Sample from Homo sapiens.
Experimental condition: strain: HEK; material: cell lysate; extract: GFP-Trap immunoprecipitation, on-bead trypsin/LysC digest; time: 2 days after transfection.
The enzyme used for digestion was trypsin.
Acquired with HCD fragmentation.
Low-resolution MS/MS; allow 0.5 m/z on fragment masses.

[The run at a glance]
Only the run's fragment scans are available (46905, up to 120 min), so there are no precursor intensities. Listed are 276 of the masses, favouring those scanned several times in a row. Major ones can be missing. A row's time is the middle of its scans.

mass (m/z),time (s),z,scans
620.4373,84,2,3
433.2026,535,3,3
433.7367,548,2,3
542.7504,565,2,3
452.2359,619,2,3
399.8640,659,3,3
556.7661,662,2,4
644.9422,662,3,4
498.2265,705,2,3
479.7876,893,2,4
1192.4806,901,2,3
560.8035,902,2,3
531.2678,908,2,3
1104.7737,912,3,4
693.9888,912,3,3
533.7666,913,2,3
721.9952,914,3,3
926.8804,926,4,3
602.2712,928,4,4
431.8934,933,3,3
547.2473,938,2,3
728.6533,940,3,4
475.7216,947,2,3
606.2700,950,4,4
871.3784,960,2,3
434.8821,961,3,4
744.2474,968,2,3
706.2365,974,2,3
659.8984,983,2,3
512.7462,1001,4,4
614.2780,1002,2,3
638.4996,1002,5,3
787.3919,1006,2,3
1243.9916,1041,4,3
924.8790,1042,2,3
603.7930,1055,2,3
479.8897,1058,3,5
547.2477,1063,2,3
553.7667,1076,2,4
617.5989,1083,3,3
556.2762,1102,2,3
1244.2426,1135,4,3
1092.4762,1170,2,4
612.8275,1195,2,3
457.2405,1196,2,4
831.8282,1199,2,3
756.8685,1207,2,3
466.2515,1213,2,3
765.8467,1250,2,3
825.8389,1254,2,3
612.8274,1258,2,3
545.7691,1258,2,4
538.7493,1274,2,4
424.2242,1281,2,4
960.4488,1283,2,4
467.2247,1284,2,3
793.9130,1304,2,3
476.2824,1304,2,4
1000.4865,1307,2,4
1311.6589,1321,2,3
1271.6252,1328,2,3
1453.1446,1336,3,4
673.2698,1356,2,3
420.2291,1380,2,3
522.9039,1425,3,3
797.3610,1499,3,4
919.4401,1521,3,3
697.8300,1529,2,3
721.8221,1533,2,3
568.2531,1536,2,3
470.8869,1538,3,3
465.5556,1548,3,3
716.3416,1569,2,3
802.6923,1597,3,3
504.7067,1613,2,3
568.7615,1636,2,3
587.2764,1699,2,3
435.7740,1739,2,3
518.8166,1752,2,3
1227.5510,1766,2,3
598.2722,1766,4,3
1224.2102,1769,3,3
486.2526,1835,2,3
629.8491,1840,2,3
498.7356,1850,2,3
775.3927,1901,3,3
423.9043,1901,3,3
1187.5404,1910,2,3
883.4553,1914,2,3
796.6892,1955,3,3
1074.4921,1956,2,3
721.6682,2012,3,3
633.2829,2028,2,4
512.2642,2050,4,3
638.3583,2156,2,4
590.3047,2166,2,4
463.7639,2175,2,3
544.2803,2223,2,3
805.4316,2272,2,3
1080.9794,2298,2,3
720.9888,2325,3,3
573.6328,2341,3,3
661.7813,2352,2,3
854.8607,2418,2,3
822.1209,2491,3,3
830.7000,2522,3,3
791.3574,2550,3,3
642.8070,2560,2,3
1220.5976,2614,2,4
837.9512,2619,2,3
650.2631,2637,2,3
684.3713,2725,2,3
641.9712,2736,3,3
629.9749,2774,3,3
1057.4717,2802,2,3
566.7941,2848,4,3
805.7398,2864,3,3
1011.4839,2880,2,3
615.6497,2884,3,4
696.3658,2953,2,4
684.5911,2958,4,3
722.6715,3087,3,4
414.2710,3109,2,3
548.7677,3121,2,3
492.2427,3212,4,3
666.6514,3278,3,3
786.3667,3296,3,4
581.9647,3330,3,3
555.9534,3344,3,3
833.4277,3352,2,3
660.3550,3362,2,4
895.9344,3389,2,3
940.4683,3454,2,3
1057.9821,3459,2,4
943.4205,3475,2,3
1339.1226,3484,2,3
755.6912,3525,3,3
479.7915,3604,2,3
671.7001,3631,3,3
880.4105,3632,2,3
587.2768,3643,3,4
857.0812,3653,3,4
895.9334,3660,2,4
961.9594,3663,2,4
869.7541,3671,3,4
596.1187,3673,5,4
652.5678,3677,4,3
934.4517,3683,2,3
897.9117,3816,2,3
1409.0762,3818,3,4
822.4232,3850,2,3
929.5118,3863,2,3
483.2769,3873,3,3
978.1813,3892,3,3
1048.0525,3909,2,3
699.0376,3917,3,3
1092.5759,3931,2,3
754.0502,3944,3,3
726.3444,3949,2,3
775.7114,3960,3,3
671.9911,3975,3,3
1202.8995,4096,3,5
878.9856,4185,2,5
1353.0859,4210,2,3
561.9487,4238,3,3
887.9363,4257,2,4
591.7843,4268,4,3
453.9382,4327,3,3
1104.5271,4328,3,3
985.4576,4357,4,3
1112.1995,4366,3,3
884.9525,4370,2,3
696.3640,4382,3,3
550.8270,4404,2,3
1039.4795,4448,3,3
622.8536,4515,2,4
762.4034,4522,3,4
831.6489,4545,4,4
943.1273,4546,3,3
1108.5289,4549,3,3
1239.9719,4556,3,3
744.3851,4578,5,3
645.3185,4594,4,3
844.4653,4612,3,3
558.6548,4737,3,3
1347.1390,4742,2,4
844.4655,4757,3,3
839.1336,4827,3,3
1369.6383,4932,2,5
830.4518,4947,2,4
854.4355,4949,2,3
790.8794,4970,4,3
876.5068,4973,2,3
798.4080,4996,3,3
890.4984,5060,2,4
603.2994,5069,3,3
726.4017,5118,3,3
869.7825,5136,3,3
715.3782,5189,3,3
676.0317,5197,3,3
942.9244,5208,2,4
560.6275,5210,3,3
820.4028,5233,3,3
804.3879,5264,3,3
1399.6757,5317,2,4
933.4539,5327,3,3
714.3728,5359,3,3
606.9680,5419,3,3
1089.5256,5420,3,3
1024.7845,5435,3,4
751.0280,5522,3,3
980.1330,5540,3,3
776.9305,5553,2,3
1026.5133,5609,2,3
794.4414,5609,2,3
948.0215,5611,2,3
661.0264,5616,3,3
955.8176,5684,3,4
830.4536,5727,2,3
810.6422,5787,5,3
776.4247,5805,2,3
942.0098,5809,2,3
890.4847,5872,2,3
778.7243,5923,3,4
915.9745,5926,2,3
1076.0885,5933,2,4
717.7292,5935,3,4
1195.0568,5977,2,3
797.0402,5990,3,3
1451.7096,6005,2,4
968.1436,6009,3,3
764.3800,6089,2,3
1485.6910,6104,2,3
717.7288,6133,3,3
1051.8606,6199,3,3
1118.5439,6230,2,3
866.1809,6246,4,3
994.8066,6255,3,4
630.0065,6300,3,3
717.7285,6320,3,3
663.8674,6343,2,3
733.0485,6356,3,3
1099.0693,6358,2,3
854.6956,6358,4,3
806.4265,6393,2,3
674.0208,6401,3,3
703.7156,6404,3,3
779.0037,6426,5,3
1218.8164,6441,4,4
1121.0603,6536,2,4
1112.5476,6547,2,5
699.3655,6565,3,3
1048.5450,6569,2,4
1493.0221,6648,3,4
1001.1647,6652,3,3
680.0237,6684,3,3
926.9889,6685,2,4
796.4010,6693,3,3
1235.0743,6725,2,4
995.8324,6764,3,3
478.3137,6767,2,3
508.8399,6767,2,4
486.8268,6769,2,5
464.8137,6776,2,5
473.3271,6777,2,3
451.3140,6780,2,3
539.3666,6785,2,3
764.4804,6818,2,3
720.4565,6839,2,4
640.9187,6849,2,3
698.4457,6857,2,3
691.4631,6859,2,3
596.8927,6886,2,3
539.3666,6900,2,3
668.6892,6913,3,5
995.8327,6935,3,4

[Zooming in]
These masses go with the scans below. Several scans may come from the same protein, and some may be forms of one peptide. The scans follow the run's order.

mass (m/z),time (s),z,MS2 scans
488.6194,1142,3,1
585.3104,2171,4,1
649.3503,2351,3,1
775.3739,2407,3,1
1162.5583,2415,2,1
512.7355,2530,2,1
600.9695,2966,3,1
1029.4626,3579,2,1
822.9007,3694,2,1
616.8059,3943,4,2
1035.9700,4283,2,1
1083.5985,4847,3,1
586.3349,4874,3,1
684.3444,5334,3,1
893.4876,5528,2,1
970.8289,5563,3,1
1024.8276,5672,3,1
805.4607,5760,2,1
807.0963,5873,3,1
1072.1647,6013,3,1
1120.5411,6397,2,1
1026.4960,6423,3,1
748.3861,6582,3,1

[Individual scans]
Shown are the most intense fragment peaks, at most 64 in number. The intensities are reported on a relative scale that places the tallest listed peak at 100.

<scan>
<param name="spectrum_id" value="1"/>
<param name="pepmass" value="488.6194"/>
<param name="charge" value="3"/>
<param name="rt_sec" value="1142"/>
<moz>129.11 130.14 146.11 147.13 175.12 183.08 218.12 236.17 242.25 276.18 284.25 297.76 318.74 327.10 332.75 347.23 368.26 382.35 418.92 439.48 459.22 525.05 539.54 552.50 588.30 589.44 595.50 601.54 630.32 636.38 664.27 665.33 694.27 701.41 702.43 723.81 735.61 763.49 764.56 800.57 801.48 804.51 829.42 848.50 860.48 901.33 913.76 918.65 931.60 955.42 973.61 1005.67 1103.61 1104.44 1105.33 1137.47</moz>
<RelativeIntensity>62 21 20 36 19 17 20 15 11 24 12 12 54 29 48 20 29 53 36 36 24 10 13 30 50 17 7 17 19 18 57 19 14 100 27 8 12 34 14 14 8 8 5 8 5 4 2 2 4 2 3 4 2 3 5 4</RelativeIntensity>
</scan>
Ranked matches: {"HREQLVIEVGRK": 0.99}
From: Activating signal cointegrator 1 complex subunit 3 (ASCC3, Q8N3C0)
Labelled peaks:
| m/z | ion |
|---|---|
| 147.13 | y(1) |
| 459.22 | y(4) |
| 588.30 | y(5) |
| 701.41 | y(6) |
| 800.57 | y(7) |
| 332.75 | b(5)++ |
| 763.49 | b(6) |
| 382.35 | b(6)++ |
| 1005.67 | b(8) |
| 1104.44 | b(9) |
| 129.11 | y(1)-H2O |
| 636.38 | a(5) |
| 276.18 | b(4)++ or b(2)-H2O |
| 664.27 | b(5) or y(11)++ |
| 589.44 | y(5) 13C |
| 702.43 | y(6) 13C |
| 764.56 | b(6) 13C |
| 801.48 | y(7) 13C |

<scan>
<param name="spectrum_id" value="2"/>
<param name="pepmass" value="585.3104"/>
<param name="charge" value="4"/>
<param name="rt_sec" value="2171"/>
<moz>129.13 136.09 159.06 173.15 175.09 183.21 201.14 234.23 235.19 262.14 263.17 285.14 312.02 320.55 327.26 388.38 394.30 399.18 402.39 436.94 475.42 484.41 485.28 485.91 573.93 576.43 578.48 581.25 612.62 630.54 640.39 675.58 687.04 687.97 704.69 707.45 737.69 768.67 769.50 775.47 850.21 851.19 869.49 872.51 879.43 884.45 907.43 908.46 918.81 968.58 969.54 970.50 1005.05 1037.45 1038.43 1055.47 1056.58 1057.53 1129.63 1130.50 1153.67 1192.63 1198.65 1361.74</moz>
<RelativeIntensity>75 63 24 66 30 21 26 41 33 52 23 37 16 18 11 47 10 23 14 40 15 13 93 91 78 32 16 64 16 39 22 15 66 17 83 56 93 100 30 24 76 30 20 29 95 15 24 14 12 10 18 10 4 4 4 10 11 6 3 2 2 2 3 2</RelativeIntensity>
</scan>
Ranked matches: {"KVSSTHYYLLPERPSYLER": 0.99}
From: Activated CDC42 kinase 1 (TNK2, Q07912)
Labelled peaks:
| m/z | ion |
|---|---|
| 175.09 | y(1) |
| 573.93 | y(9)++ |
| 630.54 | y(10)++ |
| 687.04 | y(11)++ |
| 768.67 | y(12)++ |
| 850.21 | y(13)++ |
| 918.81 | y(14)++ |
| 675.58 | y(16)+++ |
| 704.69 | y(17)+++ |
| 737.69 | y(18)+++ |
| 640.39 | b(6) |
| 320.55 | b(6)++ |
| 1192.63 | b(10) |
| 399.18 | y(3)-H2O |
| 1129.63 | y(9)-NH3 |
| 485.28 | b(5)-H2O |
| 775.47 | a(7) |
| 402.39 | b(7)++ or b(4) |
| 136.09 | imm Y |
| 1130.50 | y(9)-NH3 13C |

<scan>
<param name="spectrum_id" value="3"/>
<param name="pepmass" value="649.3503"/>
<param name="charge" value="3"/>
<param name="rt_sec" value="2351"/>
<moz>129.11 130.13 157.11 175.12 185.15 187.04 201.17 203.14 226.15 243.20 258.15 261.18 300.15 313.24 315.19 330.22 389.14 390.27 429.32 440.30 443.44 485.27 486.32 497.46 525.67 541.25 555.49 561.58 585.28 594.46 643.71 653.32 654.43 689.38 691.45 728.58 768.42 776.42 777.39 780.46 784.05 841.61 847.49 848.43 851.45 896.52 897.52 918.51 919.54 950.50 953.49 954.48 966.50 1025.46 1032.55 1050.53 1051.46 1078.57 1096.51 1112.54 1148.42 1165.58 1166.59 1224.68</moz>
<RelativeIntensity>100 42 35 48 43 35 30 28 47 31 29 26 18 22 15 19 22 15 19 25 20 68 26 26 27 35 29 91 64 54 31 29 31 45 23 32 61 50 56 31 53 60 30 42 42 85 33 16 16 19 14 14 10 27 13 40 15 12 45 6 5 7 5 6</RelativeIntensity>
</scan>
Ranked matches: {"GVRVELNKPSDSVGKDVF": 0.99}
From: Egl nine homolog 1 (EGLN1, Q9GZT9)
Labelled peaks:
| m/z | ion |
|---|---|
| 953.49 | y(9) |
| 1050.53 | y(10) |
| 525.67 | y(10)++ |
| 157.11 | b(2) |
| 313.24 | b(3) |
| 654.43 | b(6) |
| 768.42 | b(7) |
| 896.52 | b(8) |
| 497.46 | b(9)++ |
| 691.45 | b(13)++ |
| 784.05 | b(15)++ |
| 841.61 | b(16)++ |
| 561.58 | b(16)+++ |
| 594.46 | b(17)+++ |
| 129.11 | a(2) |
| 541.25 | b(5) or b(10)++ |
| 643.71 | parent-H2O+++ |
| 897.52 | b(8) 13C |
| 1051.46 | y(10) 13C |

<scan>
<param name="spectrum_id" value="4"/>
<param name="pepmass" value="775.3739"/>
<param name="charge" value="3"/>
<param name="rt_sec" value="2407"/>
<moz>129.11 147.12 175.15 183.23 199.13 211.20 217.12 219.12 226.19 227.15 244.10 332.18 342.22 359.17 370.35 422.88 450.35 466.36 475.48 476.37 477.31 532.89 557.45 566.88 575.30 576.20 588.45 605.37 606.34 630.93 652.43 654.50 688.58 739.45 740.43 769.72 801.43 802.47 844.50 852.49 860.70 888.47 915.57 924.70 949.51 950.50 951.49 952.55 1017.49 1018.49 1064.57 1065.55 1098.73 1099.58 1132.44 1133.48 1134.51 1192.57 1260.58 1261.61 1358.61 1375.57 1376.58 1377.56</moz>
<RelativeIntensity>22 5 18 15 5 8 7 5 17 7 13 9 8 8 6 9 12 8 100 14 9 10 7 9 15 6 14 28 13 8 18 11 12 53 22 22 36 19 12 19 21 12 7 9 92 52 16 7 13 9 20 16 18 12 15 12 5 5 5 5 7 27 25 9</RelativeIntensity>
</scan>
Ranked matches: {"KPTYDPVSEDQDPLSSDFKR": 0.99}
From: Activated CDC42 kinase 1 (TNK2, Q07912)
Labelled peaks:
| m/z | ion |
|---|---|
| 175.15 | y(1) |
| 450.35 | y(3) |
| 652.43 | y(5) |
| 739.45 | y(6) |
| 370.35 | y(6)++ |
| 852.49 | y(7) |
| 949.51 | y(8) |
| 475.48 | y(8)++ |
| 1064.57 | y(9) |
| 532.89 | y(9)++ |
| 1192.57 | y(10) |
| 654.50 | y(11)++ |
| 860.70 | y(15)++ |
| 1098.73 | y(19)++ |
| 226.19 | b(2) |
| 605.37 | b(5) |
| 801.43 | b(7) |
| 888.47 | b(8) |
| 1017.49 | b(9) |
| 1132.44 | b(10) |
| 566.88 | b(10)++ |
| 1260.58 | b(11) |
| 630.93 | b(11)++ |
| 1375.57 | b(12) |
| 688.58 | b(12)++ |
| 1358.61 | b(12)-NH3 |
| 769.72 | parent-H2O+++ |
| 606.34 | b(5) 13C |
| 740.43 | y(6) 13C |
| 802.47 | b(7) 13C |
| 950.50 | y(8) 13C |
| 1018.49 | b(9) 13C |
| 1065.55 | y(9) 13C |
| 1133.48 | b(10) 13C |
| 1261.61 | b(11) 13C |
| 1376.58 | b(12) 13C |

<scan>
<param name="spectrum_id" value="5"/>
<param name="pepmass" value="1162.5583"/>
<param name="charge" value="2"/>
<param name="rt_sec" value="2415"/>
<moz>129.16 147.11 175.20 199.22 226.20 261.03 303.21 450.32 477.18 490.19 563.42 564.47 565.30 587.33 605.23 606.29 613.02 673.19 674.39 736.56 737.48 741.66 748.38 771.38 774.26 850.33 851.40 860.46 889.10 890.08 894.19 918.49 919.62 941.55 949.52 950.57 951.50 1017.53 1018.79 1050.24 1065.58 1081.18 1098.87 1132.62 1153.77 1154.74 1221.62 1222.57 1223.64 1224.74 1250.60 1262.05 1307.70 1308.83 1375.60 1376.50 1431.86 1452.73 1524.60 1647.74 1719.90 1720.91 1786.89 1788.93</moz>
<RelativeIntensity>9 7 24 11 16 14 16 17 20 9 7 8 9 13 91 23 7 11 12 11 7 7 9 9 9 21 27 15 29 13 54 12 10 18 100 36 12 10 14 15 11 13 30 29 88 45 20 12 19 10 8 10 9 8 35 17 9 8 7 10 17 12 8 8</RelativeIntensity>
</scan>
Same neutral mass as scan 4, in a different charge state and at about the same time. Recurring here: scan 4's b(5), b(9), b(10), b(12), y(1), y(3), y(8) and y(19)++.
Ranked matches: {"KPTYDPVSEDQDPLSSDFKR": 0.99}
From: Activated CDC42 kinase 1 (TNK2, Q07912)
Labelled peaks:
| m/z | ion |
|---|---|
| 175.20 | y(1) |
| 303.21 | y(2) |
| 450.32 | y(3) |
| 565.30 | y(4) |
| 949.52 | y(8) |
| 1307.70 | y(11) |
| 1719.90 | y(15) |
| 1050.24 | y(18)++ |
| 1098.87 | y(19)++ |
| 226.20 | b(2) |
| 490.19 | b(4) |
| 605.23 | b(5) |
| 1017.53 | b(9) |
| 1132.62 | b(10) |
| 1375.60 | b(12) |
| 851.40 | y(15)-H2O++ |
| 587.33 | b(5)-H2O |
| 674.39 | a(6) |
| 860.46 | a(8) or y(15)++ |
| 1153.77 | parent-H2O++ |
| 606.29 | b(5) 13C |
| 950.57 | y(8) 13C |
| 1308.83 | y(11) 13C |
| 1376.50 | b(12) 13C |
| 1720.91 | y(15) 13C |

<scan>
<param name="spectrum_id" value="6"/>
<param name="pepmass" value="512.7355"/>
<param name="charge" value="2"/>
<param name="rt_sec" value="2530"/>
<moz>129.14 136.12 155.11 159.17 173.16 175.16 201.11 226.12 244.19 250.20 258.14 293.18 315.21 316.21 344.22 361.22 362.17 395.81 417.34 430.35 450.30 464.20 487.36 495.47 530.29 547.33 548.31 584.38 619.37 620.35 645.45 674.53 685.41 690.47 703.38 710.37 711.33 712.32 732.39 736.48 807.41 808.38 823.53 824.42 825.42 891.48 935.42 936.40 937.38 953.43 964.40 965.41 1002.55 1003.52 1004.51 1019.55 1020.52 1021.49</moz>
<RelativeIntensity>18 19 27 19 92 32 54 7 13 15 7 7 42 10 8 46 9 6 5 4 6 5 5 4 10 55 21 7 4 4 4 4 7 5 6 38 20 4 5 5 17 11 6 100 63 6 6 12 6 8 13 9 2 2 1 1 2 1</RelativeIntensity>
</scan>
Ranked matches: {"AENYWWR": 0.99}
From: Activated CDC42 kinase 1 (TNK2, Q07912)
Labelled peaks:
| m/z | ion |
|---|---|
| 175.16 | y(1) |
| 361.22 | y(2) |
| 547.33 | y(3) |
| 710.37 | y(4) |
| 824.42 | y(5) |
| 953.43 | y(6) |
| 201.11 | b(2) |
| 315.21 | b(3) |
| 344.22 | y(2)-NH3 |
| 530.29 | y(3)-NH3 |
| 807.41 | y(5)-NH3 |
| 935.42 | y(6)-H2O |
| 936.40 | y(6)-NH3 |
| 173.16 | a(2) |
| 450.30 | a(4) |
| 136.12 | imm Y |
| 159.17 | imm W |
| 362.17 | y(2) 13C |
| 548.31 | y(3) 13C |
| 711.33 | y(4) 13C |
| 808.38 | y(5)-NH3 13C |
| 825.42 | y(5) 13C |
| 937.38 | y(6)-NH3 13C |

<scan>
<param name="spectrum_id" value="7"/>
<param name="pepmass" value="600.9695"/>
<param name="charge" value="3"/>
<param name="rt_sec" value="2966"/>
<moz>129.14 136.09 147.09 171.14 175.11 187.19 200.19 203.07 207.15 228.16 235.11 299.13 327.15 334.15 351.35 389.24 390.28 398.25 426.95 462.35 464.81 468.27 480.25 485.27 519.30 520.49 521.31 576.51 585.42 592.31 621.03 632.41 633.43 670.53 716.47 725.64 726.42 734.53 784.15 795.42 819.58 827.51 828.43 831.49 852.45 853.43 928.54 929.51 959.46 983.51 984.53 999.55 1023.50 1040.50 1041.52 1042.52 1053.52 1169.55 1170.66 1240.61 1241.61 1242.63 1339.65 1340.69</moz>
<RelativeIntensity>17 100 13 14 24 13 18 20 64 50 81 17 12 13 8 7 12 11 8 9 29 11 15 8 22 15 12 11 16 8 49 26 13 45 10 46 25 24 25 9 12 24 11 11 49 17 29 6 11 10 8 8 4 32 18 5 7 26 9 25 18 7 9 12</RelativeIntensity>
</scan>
Ranked matches: {"YAVQVAEGMGYLESKR": 0.99}
From: Activated CDC42 kinase 1 (TNK2, Q07912)
Labelled peaks:
| m/z | ion |
|---|---|
| 175.11 | y(1) |
| 390.28 | y(3) |
| 519.30 | y(4) |
| 632.41 | y(5) |
| 795.42 | y(6) |
| 398.25 | y(6)++ |
| 852.45 | y(7) |
| 426.95 | y(7)++ |
| 983.51 | y(8) |
| 1040.50 | y(9) |
| 1240.61 | y(11) |
| 621.03 | y(11)++ |
| 1339.65 | y(12) |
| 670.53 | y(12)++ |
| 734.53 | y(13)++ |
| 784.15 | y(14)++ |
| 819.58 | y(15)++ |
| 235.11 | b(2) |
| 334.15 | b(3) |
| 462.35 | b(4) |
| 389.24 | y(6)-H2O++ |
| 1023.50 | y(9)-NH3 |
| 207.15 | a(2) |
| 576.51 | b(11)-H2O++ or y(10)-H2O++ |
| 585.42 | y(10)++ or b(11)++ |
| 1169.55 | y(10) or b(11) |
| 136.09 | imm Y |
| 633.43 | y(5) 13C |
| 853.43 | y(7) 13C |
| 984.53 | y(8) 13C |
| 1041.52 | y(9) 13C |
| 1241.61 | y(11) 13C |

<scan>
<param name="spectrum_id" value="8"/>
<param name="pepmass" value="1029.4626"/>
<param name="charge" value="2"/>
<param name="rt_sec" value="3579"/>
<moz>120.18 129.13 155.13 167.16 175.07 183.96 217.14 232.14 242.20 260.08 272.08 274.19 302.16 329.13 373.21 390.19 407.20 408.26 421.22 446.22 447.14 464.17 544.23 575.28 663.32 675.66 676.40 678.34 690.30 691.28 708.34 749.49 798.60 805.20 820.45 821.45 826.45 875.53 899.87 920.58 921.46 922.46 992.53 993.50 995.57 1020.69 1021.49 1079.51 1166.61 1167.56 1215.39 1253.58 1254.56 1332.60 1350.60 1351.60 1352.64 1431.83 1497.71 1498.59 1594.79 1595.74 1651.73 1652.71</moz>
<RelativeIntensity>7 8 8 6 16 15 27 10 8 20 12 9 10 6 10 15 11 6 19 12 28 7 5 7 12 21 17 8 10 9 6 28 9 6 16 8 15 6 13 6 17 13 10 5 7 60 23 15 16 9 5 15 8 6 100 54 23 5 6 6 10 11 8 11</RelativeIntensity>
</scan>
Ranked matches: {"QMFGPFPSSSATAACNATNR": 0.90}
From: Activating signal cointegrator 1 complex subunit 3 (ASCC3, Q8N3C0)
Labelled peaks:
| m/z | ion |
|---|---|
| 175.07 | y(1) |
| 575.28 | y(5) |
| 678.34 | y(6) |
| 820.45 | y(8) |
| 921.46 | y(9) |
| 992.53 | y(10) |
| 1079.51 | y(11) |
| 1166.61 | y(12) |
| 1253.58 | y(13) |
| 1350.60 | y(14) |
| 1497.71 | y(15) |
| 1594.79 | y(16) |
| 826.45 | y(17)++ |
| 899.87 | y(18)++ |
| 260.08 | b(2) |
| 407.20 | b(3) |
| 464.17 | b(4) |
| 708.34 | b(6) |
| 272.08 | y(2)-NH3 |
| 373.21 | y(3)-NH3 |
| 1332.60 | y(14)-H2O |
| 242.20 | b(2)-H2O |
| 446.22 | b(4)-H2O |
| 447.14 | b(4)-NH3 |
| 544.23 | b(5)-NH3 |
| 690.30 | b(6)-H2O |
| 875.53 | b(8)-NH3 |
| 232.14 | a(2) |
| 390.19 | y(3) or b(3)-NH3 |
| 749.49 | y(7) or y(15)++ |
| 1020.69 | parent-H2O++ |
| 120.18 | imm F |
| 821.45 | y(8) 13C |
| 993.50 | y(10) 13C |
| 1167.56 | y(12) 13C |
| 1254.56 | y(13) 13C |
| 1351.60 | y(14) 13C |
| 1498.59 | y(15) 13C |
| 1595.74 | y(16) 13C |

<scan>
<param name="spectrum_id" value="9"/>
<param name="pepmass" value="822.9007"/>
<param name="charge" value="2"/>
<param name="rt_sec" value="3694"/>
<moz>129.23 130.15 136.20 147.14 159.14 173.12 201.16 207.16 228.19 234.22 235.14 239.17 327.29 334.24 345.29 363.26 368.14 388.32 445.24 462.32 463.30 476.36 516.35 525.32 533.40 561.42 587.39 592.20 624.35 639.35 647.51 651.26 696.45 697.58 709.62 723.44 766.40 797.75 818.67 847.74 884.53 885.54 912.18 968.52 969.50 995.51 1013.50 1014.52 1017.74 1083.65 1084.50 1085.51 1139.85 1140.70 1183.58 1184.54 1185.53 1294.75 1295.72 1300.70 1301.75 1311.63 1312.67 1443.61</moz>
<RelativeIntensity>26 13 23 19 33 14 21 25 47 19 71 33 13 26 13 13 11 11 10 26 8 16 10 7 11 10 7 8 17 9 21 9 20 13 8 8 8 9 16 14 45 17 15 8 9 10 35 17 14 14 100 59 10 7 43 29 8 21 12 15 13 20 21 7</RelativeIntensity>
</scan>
Compared with scan 7, the neutral mass is about 156.10 Da lighter. Shared peaks include that scan's b(2), b(3) and b(4). Shifted by that mass: that scan's y(3) to 234.22 (y(2) here), y(4) to 363.26 (y(3) here), y(5) to 476.36 (y(4) here), y(6) to 639.35 (y(5) here), y(7) to 696.45 (y(6) here).
Ranked matches: {"YAVQVAEGMGYLESK": 0.99}
From: Activated CDC42 kinase 1 (TNK2, Q07912)
Labelled peaks:
| m/z | ion |
|---|---|
| 147.14 | y(1) |
| 234.22 | y(2) |
| 363.26 | y(3) |
| 476.36 | y(4) |
| 639.35 | y(5) |
| 696.45 | y(6) |
| 884.53 | y(8) |
| 1013.50 | y(9) |
| 1084.50 | y(10) |
| 1183.58 | y(11) |
| 1311.63 | y(12) |
| 235.14 | b(2) |
| 334.24 | b(3) |
| 462.32 | b(4) |
| 561.42 | b(5) |
| 129.23 | y(1)-H2O |
| 345.29 | y(3)-H2O |
| 995.51 | y(9)-H2O |
| 647.51 | y(12)-H2O++ |
| 445.24 | b(4)-NH3 |
| 207.16 | a(2) |
| 533.40 | a(5) |
| 463.30 | b(4) 13C |
| 885.54 | y(8) 13C |
| 1014.52 | y(9) 13C |
| 1085.51 | y(10) 13C |
| 1184.54 | y(11) 13C |
| 1312.67 | y(12) 13C |

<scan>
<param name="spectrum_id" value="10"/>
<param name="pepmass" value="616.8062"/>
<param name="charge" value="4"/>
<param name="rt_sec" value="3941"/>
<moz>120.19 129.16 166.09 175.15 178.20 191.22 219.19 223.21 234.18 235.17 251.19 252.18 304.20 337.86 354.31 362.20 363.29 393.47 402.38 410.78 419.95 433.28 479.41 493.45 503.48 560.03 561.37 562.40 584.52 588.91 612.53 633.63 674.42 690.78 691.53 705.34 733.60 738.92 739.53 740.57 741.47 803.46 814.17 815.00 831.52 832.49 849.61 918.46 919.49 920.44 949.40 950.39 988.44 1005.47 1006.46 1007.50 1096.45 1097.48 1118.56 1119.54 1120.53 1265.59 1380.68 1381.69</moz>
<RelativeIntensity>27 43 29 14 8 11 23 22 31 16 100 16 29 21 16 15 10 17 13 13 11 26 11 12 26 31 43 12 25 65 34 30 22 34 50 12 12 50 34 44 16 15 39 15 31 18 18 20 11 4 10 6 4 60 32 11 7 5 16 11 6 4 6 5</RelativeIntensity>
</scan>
Ranked matches: unassigned

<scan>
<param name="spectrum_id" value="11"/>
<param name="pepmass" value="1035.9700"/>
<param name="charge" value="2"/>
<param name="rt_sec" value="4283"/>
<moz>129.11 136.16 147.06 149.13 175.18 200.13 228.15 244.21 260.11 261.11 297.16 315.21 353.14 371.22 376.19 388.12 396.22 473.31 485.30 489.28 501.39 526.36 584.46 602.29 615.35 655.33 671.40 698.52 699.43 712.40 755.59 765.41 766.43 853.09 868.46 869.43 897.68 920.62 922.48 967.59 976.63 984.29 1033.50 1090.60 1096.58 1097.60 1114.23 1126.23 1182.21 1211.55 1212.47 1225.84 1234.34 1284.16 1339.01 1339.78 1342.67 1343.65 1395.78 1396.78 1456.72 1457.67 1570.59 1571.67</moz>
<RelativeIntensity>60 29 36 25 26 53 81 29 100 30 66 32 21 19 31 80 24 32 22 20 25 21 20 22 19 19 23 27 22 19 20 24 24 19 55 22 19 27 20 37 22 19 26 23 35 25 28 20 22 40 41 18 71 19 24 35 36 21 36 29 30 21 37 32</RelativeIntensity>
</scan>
Ranked matches: {"MQQLNNMDEVCYENVLK": 0.90}
From: Activating signal cointegrator 1 complex subunit 3 (ASCC3, Q8N3C0)
Labelled peaks:
| m/z | ion |
|---|---|
| 147.06 | y(1) |
| 473.31 | y(4) |
| 602.29 | y(5) |
| 765.41 | y(6) |
| 868.46 | y(7) |
| 967.59 | y(8) |
| 1096.58 | y(9) |
| 1211.55 | y(10) |
| 1342.67 | y(11) |
| 1456.72 | y(12) |
| 1570.59 | y(13) |
| 388.12 | b(3) |
| 501.39 | b(4) |
| 615.35 | b(5) |
| 129.11 | y(1)-H2O |
| 584.46 | y(5)-H2O |
| 371.22 | b(3)-NH3 |
| 712.40 | b(6)-NH3 |
| 260.11 | b(2) or y(2) |
| 136.16 | imm Y |
| 869.43 | y(7) 13C |
| 1097.60 | y(9) 13C |
| 1343.65 | y(11) 13C |
| 1457.67 | y(12) 13C |
| 1571.67 | y(13) 13C |

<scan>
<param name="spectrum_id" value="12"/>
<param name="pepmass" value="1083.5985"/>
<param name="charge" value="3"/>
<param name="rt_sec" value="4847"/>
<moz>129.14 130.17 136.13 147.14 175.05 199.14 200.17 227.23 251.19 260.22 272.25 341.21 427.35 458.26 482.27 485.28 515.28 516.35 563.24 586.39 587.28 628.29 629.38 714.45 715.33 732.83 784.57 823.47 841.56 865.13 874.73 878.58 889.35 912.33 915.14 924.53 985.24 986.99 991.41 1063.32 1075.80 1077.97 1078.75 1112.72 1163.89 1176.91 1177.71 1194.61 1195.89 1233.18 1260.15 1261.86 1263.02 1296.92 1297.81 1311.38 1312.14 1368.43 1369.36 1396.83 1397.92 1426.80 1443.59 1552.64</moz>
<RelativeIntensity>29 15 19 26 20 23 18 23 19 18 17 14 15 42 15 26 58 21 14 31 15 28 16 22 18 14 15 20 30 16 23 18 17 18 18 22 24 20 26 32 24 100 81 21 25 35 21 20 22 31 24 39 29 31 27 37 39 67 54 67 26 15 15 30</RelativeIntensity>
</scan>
Ranked matches: {"ILLANRNEVFHREIISEMGELGVLGPTIK": 0.90}
From: Glutaryl-CoA dehydrogenase, mitochondrial (GCDH, Q92947)
Labelled peaks:
| m/z | ion |
|---|---|
| 147.14 | y(1) |
| 260.22 | y(2) |
| 458.26 | y(4) |
| 515.28 | y(5) |
| 628.29 | y(6) |
| 784.57 | y(8) |
| 227.23 | b(2) |
| 341.21 | b(6)++ |
| 924.53 | b(8) |
| 1176.91 | b(20)++ |
| 1233.18 | b(21)++ |
| 1261.86 | b(22)++ |
| 841.56 | b(22)+++ |
| 1311.38 | b(23)++ |
| 874.73 | b(23)+++ |
| 912.33 | b(24)+++ |
| 129.14 | y(1)-H2O |
| 199.14 | a(2) |
| 1077.97 | parent-H2O+++ |
| 516.35 | y(5) 13C |

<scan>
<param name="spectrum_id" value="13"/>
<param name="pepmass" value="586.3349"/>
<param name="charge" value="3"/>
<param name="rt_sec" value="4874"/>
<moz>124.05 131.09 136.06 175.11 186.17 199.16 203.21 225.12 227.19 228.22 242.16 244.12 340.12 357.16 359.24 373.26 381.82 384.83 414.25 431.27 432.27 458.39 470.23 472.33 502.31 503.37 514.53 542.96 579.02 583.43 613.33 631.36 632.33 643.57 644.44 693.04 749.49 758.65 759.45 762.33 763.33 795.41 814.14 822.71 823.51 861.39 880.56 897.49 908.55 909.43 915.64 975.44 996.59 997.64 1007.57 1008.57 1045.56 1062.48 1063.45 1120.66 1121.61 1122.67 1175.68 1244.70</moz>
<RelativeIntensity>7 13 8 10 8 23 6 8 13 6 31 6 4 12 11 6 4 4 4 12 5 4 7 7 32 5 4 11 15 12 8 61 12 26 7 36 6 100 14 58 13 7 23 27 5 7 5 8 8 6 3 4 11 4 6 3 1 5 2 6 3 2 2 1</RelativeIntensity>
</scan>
Ranked matches: {"IQMVEQLFGLGLRPR": 0.99}
From: a variant or close relative of Activated CDC42 kinase 1 (TNK2, Q07912)
Labelled peaks:
| m/z | ion |
|---|---|
| 175.11 | y(1) |
| 384.83 | y(7)++ |
| 915.64 | y(8) |
| 458.39 | y(8)++ |
| 579.02 | y(10)++ |
| 643.57 | y(11)++ |
| 693.04 | y(12)++ |
| 758.65 | y(13)++ |
| 822.71 | y(14)++ |
| 242.16 | b(2) |
| 373.26 | b(3) |
| 472.33 | b(4) |
| 749.49 | y(13)-H2O++ |
| 225.12 | b(2)-NH3 |
| 583.43 | b(5)-H2O |

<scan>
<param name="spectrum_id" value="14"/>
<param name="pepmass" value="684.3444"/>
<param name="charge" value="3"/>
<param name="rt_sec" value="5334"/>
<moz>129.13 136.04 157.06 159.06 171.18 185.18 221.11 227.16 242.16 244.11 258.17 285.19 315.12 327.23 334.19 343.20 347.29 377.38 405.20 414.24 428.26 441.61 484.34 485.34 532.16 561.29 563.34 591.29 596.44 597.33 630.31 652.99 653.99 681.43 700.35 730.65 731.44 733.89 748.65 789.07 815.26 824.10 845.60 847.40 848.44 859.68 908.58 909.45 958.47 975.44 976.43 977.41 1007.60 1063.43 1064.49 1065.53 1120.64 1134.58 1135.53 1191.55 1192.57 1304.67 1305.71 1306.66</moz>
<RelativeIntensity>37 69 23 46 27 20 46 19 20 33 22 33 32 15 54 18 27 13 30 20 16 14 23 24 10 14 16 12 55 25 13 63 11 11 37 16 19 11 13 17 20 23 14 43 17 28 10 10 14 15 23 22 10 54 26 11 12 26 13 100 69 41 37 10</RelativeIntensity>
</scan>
Ranked matches: {"YGIAWGVLGASEFCLHTAR": 0.90}
From: Glutaryl-CoA dehydrogenase, mitochondrial (GCDH, Q92947)
Labelled peaks:
| m/z | ion |
|---|---|
| 347.29 | y(3) |
| 484.34 | y(4) |
| 597.33 | y(5) |
| 700.35 | y(6) |
| 847.40 | y(7) |
| 976.43 | y(8) |
| 1063.43 | y(9) |
| 532.16 | y(9)++ |
| 1134.58 | y(10) |
| 1191.55 | y(11) |
| 596.44 | y(11)++ |
| 1304.67 | y(12) |
| 652.99 | y(12)++ |
| 824.10 | y(15)++ |
| 859.68 | y(16)++ |
| 221.11 | b(2) |
| 334.19 | b(3) |
| 405.20 | b(4) |
| 591.29 | b(5) |
| 157.06 | y(1)-H2O |
| 958.47 | y(8)-H2O |
| 563.34 | a(5) |
| 630.31 | b(6)-H2O or y(18)+++ |
| 136.04 | imm Y |
| 159.06 | imm W |
| 848.44 | y(7) 13C |
| 1064.49 | y(9) 13C |
| 1135.53 | y(10) 13C |
| 1192.57 | y(11) 13C |
| 1305.71 | y(12) 13C |

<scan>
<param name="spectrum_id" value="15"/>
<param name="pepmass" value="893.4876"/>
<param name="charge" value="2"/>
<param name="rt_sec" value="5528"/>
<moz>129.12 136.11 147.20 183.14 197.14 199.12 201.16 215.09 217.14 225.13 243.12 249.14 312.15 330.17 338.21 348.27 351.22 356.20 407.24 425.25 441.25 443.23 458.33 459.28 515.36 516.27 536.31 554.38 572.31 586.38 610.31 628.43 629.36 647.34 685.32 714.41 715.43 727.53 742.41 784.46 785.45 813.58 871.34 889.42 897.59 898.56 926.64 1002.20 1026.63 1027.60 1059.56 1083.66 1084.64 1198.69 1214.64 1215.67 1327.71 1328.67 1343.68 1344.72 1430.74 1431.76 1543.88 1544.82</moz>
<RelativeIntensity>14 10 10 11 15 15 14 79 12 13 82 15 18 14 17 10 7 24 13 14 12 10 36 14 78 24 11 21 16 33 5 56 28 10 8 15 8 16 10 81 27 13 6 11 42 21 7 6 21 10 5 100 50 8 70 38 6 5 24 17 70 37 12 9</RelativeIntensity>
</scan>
Against scan 12, this peptide measures about 1462.81 Da lighter. Shared peaks include that scan's y(1), y(4), y(5), y(6) and y(8).
Ranked matches: {"EIISEMGELGVLGPTIK": 0.99}
From: Glutaryl-CoA dehydrogenase, mitochondrial (GCDH, Q92947)
Labelled peaks:
| m/z | ion |
|---|---|
| 147.20 | y(1) |
| 458.33 | y(4) |
| 515.36 | y(5) |
| 628.43 | y(6) |
| 727.53 | y(7) |
| 784.46 | y(8) |
| 897.59 | y(9) |
| 1026.63 | y(10) |
| 1083.66 | y(11) |
| 1214.64 | y(12) |
| 1343.68 | y(13) |
| 1430.74 | y(14) |
| 1543.88 | y(15) |
| 243.12 | b(2) |
| 356.20 | b(3) |
| 443.23 | b(4) |
| 572.31 | b(5) |
| 889.42 | b(8) |
| 1059.56 | b(10) |
| 1328.67 | b(13) |
| 129.12 | y(1)-H2O |
| 441.25 | y(4)-NH3 |
| 610.31 | y(6)-H2O |
| 225.13 | b(2)-H2O |
| 338.21 | b(3)-H2O |
| 425.25 | b(4)-H2O |
| 554.38 | b(5)-H2O |
| 685.32 | b(6)-H2O |
| 742.41 | b(7)-H2O |
| 871.34 | b(8)-H2O |
| 215.09 | a(2) |
| 459.28 | y(4) 13C |
| 516.27 | y(5) 13C |
| 629.36 | y(6) 13C |
| 785.45 | y(8) 13C |
| 898.56 | y(9) 13C |
| 1027.60 | y(10) 13C |
| 1084.64 | y(11) 13C |
| 1215.67 | y(12) 13C |
| 1344.72 | y(13) 13C |
| 1431.76 | y(14) 13C |
| 1544.82 | y(15) 13C |

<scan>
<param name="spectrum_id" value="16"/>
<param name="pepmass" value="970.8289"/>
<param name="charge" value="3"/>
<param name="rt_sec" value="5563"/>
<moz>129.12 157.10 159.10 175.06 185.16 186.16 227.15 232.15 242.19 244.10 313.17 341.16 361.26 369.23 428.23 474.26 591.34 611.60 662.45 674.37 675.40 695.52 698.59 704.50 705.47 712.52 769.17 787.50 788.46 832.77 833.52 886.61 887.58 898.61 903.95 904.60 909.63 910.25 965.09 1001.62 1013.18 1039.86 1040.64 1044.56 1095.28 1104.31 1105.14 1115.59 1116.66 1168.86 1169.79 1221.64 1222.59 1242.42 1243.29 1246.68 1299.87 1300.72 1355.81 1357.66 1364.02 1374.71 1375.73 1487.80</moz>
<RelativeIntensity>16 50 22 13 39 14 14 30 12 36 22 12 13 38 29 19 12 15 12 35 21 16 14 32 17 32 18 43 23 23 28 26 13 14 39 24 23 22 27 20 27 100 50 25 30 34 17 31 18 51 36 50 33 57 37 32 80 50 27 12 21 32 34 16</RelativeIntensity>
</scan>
Ranked matches: {"ALQDFEEPDKLHIQMNDVITVIEGR": 0.99}
From: Activated CDC42 kinase 1 (TNK2, Q07912)
Labelled peaks:
| m/z | ion |
|---|---|
| 175.06 | y(1) |
| 232.15 | y(2) |
| 361.26 | y(3) |
| 474.26 | y(4) |
| 674.37 | y(6) |
| 787.50 | y(7) |
| 886.61 | y(8) |
| 1001.62 | y(9) |
| 1115.59 | y(10) |
| 1246.68 | y(11) |
| 1374.71 | y(12) |
| 1487.80 | y(13) |
| 1039.86 | y(18)++ |
| 1104.31 | y(19)++ |
| 1168.86 | y(20)++ |
| 1242.42 | y(21)++ |
| 1299.87 | y(22)++ |
| 1364.02 | y(23)++ |
| 909.63 | y(23)+++ |
| 185.16 | b(2) |
| 313.17 | b(3) |
| 428.23 | b(4) |
| 712.52 | b(12)++ |
| 769.17 | b(13)++ |
| 832.77 | b(14)++ |
| 898.61 | b(15)++ |
| 1013.18 | b(17)++ |
| 1357.66 | y(12)-NH3 |
| 157.10 | a(2) or y(1)-H2O |
| 965.09 | parent-H2O+++ |
| 788.46 | y(7) 13C |
| 887.58 | y(8) 13C |
| 1116.66 | y(10) 13C |
| 1375.73 | y(12) 13C |

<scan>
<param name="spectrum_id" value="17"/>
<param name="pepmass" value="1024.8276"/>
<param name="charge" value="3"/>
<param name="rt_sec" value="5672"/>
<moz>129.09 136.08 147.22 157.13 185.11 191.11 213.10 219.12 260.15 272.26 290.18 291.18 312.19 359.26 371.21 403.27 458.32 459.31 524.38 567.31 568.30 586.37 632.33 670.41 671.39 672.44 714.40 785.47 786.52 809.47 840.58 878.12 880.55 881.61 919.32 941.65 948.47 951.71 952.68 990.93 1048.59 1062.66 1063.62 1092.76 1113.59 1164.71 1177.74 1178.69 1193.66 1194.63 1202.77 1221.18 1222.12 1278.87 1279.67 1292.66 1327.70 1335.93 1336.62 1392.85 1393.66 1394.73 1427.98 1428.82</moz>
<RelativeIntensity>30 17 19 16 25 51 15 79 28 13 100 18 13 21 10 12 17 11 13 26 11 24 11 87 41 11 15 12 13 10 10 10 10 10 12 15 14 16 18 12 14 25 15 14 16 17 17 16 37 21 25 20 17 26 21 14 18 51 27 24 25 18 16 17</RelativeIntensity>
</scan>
Ranked matches: {"AFALNDLDDYEKHFTVMNYDPDVVLK": 0.99}
From: Tubulin--tyrosine ligase-like protein 12 (TTLL12, Q14166)
Labelled peaks:
| m/z | ion |
|---|---|
| 147.22 | y(1) |
| 260.15 | y(2) |
| 359.26 | y(3) |
| 458.32 | y(4) |
| 670.41 | y(6) |
| 785.47 | y(7) |
| 948.47 | y(8) |
| 1062.66 | y(9) |
| 1193.66 | y(10) |
| 1292.66 | y(11) |
| 1393.66 | y(12) |
| 1164.71 | y(19)++ |
| 1221.18 | y(20)++ |
| 1278.87 | y(21)++ |
| 1335.93 | y(22)++ |
| 1427.98 | y(24)++ |
| 219.12 | b(2) |
| 290.18 | b(3) |
| 403.27 | b(4) |
| 632.33 | b(6) |
| 840.58 | b(14)++ |
| 129.09 | y(1)-H2O |
| 191.11 | a(2) |
| 136.08 | imm Y |
| 671.39 | y(6) 13C |
| 1063.62 | y(9) 13C |
| 1194.63 | y(10) 13C |
| 1394.73 | y(12) 13C |

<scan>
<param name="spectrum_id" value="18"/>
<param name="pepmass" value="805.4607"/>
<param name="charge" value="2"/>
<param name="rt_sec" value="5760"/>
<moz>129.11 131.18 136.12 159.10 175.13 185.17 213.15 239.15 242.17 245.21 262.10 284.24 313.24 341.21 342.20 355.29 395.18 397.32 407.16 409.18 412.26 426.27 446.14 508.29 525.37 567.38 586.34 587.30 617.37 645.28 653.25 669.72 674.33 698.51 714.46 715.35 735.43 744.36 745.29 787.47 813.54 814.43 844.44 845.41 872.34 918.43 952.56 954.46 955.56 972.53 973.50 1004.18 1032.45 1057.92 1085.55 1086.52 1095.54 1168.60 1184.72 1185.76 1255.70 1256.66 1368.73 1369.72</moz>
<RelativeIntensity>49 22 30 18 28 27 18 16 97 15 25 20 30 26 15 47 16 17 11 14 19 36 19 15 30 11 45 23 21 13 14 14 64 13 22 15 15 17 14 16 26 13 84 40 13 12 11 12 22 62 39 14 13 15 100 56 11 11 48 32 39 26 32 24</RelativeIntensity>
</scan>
Ranked matches: {"LQLAVLQGLGPLCER": 0.90}
From: TELO2-interacting protein 1 homolog (TTI1, O43156)
Labelled peaks:
| m/z | ion |
|---|---|
| 175.13 | y(1) |
| 407.16 | y(3) |
| 617.37 | y(5) |
| 674.33 | y(6) |
| 787.47 | y(7) |
| 844.44 | y(8) |
| 972.53 | y(9) |
| 1085.55 | y(10) |
| 1184.72 | y(11) |
| 1255.70 | y(12) |
| 1368.73 | y(13) |
| 242.17 | b(2) |
| 355.29 | b(3) |
| 426.27 | b(4) |
| 525.37 | b(5) |
| 954.46 | y(9)-H2O |
| 409.18 | b(4)-NH3 |
| 508.29 | b(5)-NH3 |
| 845.41 | y(8) 13C |
| 973.50 | y(9) 13C |
| 1086.52 | y(10) 13C |
| 1185.76 | y(11) 13C |
| 1256.66 | y(12) 13C |
| 1369.72 | y(13) 13C |

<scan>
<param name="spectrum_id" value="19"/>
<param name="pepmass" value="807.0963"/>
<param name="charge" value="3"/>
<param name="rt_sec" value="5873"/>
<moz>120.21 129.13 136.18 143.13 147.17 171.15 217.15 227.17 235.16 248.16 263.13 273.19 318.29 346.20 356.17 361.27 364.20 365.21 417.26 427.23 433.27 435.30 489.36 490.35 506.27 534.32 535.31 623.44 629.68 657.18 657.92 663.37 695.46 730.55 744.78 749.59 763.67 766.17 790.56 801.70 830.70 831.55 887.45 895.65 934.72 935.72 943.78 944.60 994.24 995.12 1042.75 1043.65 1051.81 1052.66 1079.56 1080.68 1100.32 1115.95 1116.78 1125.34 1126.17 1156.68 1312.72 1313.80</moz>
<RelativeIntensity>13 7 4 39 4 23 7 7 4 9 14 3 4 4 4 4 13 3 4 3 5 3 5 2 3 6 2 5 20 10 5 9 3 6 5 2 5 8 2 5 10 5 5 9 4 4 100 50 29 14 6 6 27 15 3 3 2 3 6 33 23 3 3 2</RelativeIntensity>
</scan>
Ranked matches: {"AVFDTPEEAFGVLRPVCVQLTK": 0.90}
From: TELO2-interacting protein 1 homolog (TTI1, O43156)
Labelled peaks:
| m/z | ion |
|---|---|
| 147.17 | y(1) |
| 248.16 | y(2) |
| 361.27 | y(3) |
| 489.36 | y(4) |
| 346.20 | y(6)++ |
| 790.56 | y(7) |
| 887.45 | y(8) |
| 1043.65 | y(9) |
| 1156.68 | y(10) |
| 1312.72 | y(12) |
| 657.18 | y(12)++ |
| 730.55 | y(13)++ |
| 766.17 | y(14)++ |
| 830.70 | y(15)++ |
| 943.78 | y(17)++ |
| 629.68 | y(17)+++ |
| 994.24 | y(18)++ |
| 663.37 | y(18)+++ |
| 1051.81 | y(19)++ |
| 1125.34 | y(20)++ |
| 171.15 | b(2) |
| 318.29 | b(3) |
| 433.27 | b(4) |
| 534.32 | b(5) |
| 129.13 | y(1)-H2O |
| 143.13 | a(2) |
| 1079.56 | a(10) |
| 120.21 | imm F |
| 535.31 | b(5) 13C |
| 1313.80 | y(12) 13C |

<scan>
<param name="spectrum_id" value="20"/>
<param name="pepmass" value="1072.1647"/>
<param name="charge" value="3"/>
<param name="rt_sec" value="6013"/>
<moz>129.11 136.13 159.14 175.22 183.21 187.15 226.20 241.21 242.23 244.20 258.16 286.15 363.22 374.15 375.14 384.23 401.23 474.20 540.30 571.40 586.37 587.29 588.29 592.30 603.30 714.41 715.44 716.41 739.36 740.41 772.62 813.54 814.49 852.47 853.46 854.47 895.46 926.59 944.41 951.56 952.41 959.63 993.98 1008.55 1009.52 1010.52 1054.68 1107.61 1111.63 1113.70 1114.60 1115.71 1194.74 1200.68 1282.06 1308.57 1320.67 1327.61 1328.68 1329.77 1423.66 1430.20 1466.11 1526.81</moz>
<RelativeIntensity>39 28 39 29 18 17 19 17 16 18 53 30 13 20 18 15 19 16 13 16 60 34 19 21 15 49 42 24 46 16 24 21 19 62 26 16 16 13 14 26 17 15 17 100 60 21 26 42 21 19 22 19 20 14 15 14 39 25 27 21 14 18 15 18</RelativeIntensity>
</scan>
Ranked matches: {"WVDYSDKYGLGYQLCDNSVGVLFNDSTR": 0.90}
From: Serine/threonine-protein kinase PLK1 (PLK1, P53350)
Labelled peaks:
| m/z | ion |
|---|---|
| 175.22 | y(1) |
| 363.22 | y(3) |
| 592.30 | y(5) |
| 739.36 | y(6) |
| 852.47 | y(7) |
| 951.56 | y(8) |
| 1008.55 | y(9) |
| 1107.61 | y(10) |
| 1194.74 | y(11) |
| 1308.57 | y(12) |
| 1423.66 | y(13) |
| 1526.81 | y(14) |
| 286.15 | b(2) |
| 401.23 | b(3) |
| 1114.60 | b(9) |
| 1054.68 | b(18)++ |
| 258.16 | a(2) |
| 136.13 | imm Y |
| 159.14 | imm W |
| 740.41 | y(6) 13C |
| 853.46 | y(7) 13C |
| 952.41 | y(8) 13C |
| 1009.52 | y(9) 13C |
| 1115.71 | b(9) 13C |

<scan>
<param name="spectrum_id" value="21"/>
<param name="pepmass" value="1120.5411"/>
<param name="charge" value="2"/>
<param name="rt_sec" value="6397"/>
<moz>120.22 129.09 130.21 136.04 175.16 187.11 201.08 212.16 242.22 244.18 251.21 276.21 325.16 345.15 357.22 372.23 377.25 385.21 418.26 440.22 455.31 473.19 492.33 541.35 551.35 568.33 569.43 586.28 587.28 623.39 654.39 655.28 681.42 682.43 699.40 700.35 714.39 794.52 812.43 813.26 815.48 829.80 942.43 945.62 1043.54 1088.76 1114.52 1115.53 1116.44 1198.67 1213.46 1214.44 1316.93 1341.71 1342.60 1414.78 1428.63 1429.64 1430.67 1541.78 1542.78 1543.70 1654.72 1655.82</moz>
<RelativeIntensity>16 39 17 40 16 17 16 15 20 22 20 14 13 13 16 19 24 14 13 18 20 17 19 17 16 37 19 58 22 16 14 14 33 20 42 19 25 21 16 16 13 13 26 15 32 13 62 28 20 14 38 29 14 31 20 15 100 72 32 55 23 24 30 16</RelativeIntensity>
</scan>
Ranked matches: {"AGDQTLLISQVATSTMMDVCR": 0.90}
From: TELO2-interacting protein 1 homolog (TTI1, O43156)
Labelled peaks:
| m/z | ion |
|---|---|
| 175.16 | y(1) |
| 377.25 | y(3) |
| 492.33 | y(4) |
| 623.39 | y(5) |
| 942.43 | y(8) |
| 1043.54 | y(9) |
| 1114.52 | y(10) |
| 1213.46 | y(11) |
| 1341.71 | y(12) |
| 1428.63 | y(13) |
| 1541.78 | y(14) |
| 1654.72 | y(15) |
| 129.09 | b(2) |
| 244.18 | b(3) |
| 372.23 | b(4) |
| 473.19 | b(5) |
| 586.28 | b(6) |
| 699.40 | b(7) |
| 812.43 | b(8) |
| 455.31 | b(5)-H2O |
| 568.33 | b(6)-H2O |
| 681.42 | b(7)-H2O |
| 794.52 | b(8)-H2O |
| 587.28 | b(6) 13C |
| 700.35 | b(7) 13C |
| 1115.53 | y(10) 13C |
| 1214.44 | y(11) 13C |
| 1342.60 | y(12) 13C |
| 1429.64 | y(13) 13C |
| 1542.78 | y(14) 13C |
| 1655.82 | y(15) 13C |

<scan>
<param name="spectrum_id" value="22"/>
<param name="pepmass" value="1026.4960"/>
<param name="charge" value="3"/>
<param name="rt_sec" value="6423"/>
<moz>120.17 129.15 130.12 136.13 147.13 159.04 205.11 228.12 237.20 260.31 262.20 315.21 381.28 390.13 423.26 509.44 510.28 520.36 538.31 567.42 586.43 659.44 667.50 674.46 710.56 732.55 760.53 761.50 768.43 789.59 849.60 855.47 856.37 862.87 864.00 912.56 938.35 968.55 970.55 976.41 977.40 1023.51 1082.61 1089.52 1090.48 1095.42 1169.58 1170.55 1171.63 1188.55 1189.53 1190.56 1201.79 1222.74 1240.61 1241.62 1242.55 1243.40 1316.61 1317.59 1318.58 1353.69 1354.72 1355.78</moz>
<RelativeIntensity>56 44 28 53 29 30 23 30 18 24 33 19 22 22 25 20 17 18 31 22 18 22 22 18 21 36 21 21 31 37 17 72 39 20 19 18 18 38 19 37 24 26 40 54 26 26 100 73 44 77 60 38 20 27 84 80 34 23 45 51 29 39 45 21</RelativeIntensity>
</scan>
Ranked matches: {"LYDQCHDTLVQFGGFLASNLSTEDYIK": 0.90}
From: THO complex subunit 2 (THOC2, Q8NI27)
Labelled peaks:
| m/z | ion |
|---|---|
| 147.13 | y(1) |
| 260.31 | y(2) |
| 423.26 | y(3) |
| 538.31 | y(4) |
| 768.43 | y(6) |
| 855.47 | y(7) |
| 968.55 | y(8) |
| 1082.61 | y(9) |
| 1169.58 | y(10) |
| 1240.61 | y(11) |
| 1353.69 | y(12) |
| 520.36 | b(4) |
| 976.41 | b(8) |
| 1089.52 | b(9) |
| 1188.55 | b(10) |
| 1316.61 | b(11) |
| 732.55 | b(12)++ |
| 789.59 | b(14)++ |
| 862.87 | b(15)++ |
| 129.15 | y(1)-H2O |
| 120.17 | imm F |
| 136.13 | imm Y |
| 856.37 | y(7) 13C |
| 977.40 | b(8) 13C |
| 1090.48 | b(9) 13C |
| 1170.55 | y(10) 13C |
| 1189.53 | b(10) 13C |
| 1241.62 | y(11) 13C |

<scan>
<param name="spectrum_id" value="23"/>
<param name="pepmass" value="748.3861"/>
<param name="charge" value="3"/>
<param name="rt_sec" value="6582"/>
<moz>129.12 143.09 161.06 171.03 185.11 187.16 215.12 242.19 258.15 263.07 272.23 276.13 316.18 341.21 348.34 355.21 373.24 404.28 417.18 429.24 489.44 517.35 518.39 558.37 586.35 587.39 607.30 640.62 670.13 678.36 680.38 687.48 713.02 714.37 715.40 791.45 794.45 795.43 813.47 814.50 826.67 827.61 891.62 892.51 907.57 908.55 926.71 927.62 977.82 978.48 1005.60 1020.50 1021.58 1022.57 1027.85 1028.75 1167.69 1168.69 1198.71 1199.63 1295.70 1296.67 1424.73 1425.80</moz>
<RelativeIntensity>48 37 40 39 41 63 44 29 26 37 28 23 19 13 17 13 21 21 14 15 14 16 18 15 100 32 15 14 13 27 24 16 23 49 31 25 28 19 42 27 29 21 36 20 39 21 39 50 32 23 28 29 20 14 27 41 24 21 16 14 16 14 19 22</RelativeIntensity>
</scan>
Ranked matches: {"STTTAEDIEQFLLNYLKEK": 0.99}
From: TELO2-interacting protein 1 homolog (TTI1, O43156)
Labelled peaks:
| m/z | ion |
|---|---|
| 276.13 | y(2) |
| 404.28 | y(3) |
| 517.35 | y(4) |
| 680.38 | y(5) |
| 794.45 | y(6) |
| 907.57 | y(7) |
| 1020.50 | y(8) |
| 1167.69 | y(9) |
| 1295.70 | y(10) |
| 1424.73 | y(11) |
| 713.02 | y(11)++ |
| 891.62 | y(14)++ |
| 926.71 | y(15)++ |
| 977.82 | y(16)++ |
| 1027.85 | y(17)++ |
| 129.12 | y(1)-H2O |
| 258.15 | y(2)-H2O |
| 171.03 | b(2)-H2O |
| 272.23 | b(3)-H2O |
| 373.24 | b(4)-H2O |
| 161.06 | a(2) |
| 678.36 | a(7) |
| 791.45 | a(8) |
| 908.55 | y(7) 13C |
| 1021.58 | y(8) 13C |
| 1168.69 | y(9) 13C |
| 1296.67 | y(10) 13C |

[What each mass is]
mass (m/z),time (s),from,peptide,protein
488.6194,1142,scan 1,HREQLVIEVGRK,ASCC3
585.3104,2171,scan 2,KVSSTHYYLLPERPSYLER,TNK2
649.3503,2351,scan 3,GVRVELNKPSDSVGKDVF,EGLN1
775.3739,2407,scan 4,KPTYDPVSEDQDPLSSDFKR,TNK2
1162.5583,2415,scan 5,KPTYDPVSEDQDPLSSDFKR,TNK2
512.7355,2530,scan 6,AENYWWR,TNK2
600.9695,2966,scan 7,YAVQVAEGMGYLESKR,TNK2
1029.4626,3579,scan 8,QMFGPFPSSSATAACNATNR,ASCC3
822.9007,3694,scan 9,YAVQVAEGMGYLESK,TNK2
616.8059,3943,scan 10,unknown,-
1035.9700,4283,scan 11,MQQLNNMDEVCYENVLK,ASCC3
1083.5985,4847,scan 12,ILLANRNEVFHREIISEMGELGVLGPTIK,GCDH
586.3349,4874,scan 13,IQMVEQLFGLGLRPR,a variant or close relative of TNK2
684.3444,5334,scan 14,YGIAWGVLGASEFCLHTAR,GCDH
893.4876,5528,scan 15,EIISEMGELGVLGPTIK,GCDH
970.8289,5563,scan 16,ALQDFEEPDKLHIQMNDVITVIEGR,TNK2
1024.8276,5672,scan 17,AFALNDLDDYEKHFTVMNYDPDVVLK,TTLL12
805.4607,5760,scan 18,LQLAVLQGLGPLCER,TTI1
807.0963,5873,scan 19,AVFDTPEEAFGVLRPVCVQLTK,TTI1
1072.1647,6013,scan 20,WVDYSDKYGLGYQLCDNSVGVLFNDSTR,PLK1
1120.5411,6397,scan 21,AGDQTLLISQVATSTMMDVCR,TTI1
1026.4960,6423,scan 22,LYDQCHDTLVQFGGFLASNLSTEDYIK,THOC2
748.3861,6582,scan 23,STTTAEDIEQFLLNYLKEK,TTI1

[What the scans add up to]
- Scans 1, 8 and 11: 3 peptides of Activating signal cointegrator 1 complex subunit 3 (ASCC3, Q8N3C0). These scans cover residues 117-136, 694-710 and 949-960 of its 2202 residues.
- Scans 2, 4, 5, 6, 7, 9, 13 and 16: 7 peptides of Activated CDC42 kinase 1 (TNK2, Q07912) or of its close relatives.
- Scans 12, 14 and 15: 3 peptides of Glutaryl-CoA dehydrogenase, mitochondrial (GCDH, Q92947). These scans cover residues 83-111 and 295-313 of its 438 residues.
- Scans 18, 19, 21 and 23: 4 peptides of TELO2-interacting protein 1 homolog (TTI1, O43156). These scans cover residues 2-23, 660-680, 802-820 and 982-996 of its 1089 residues.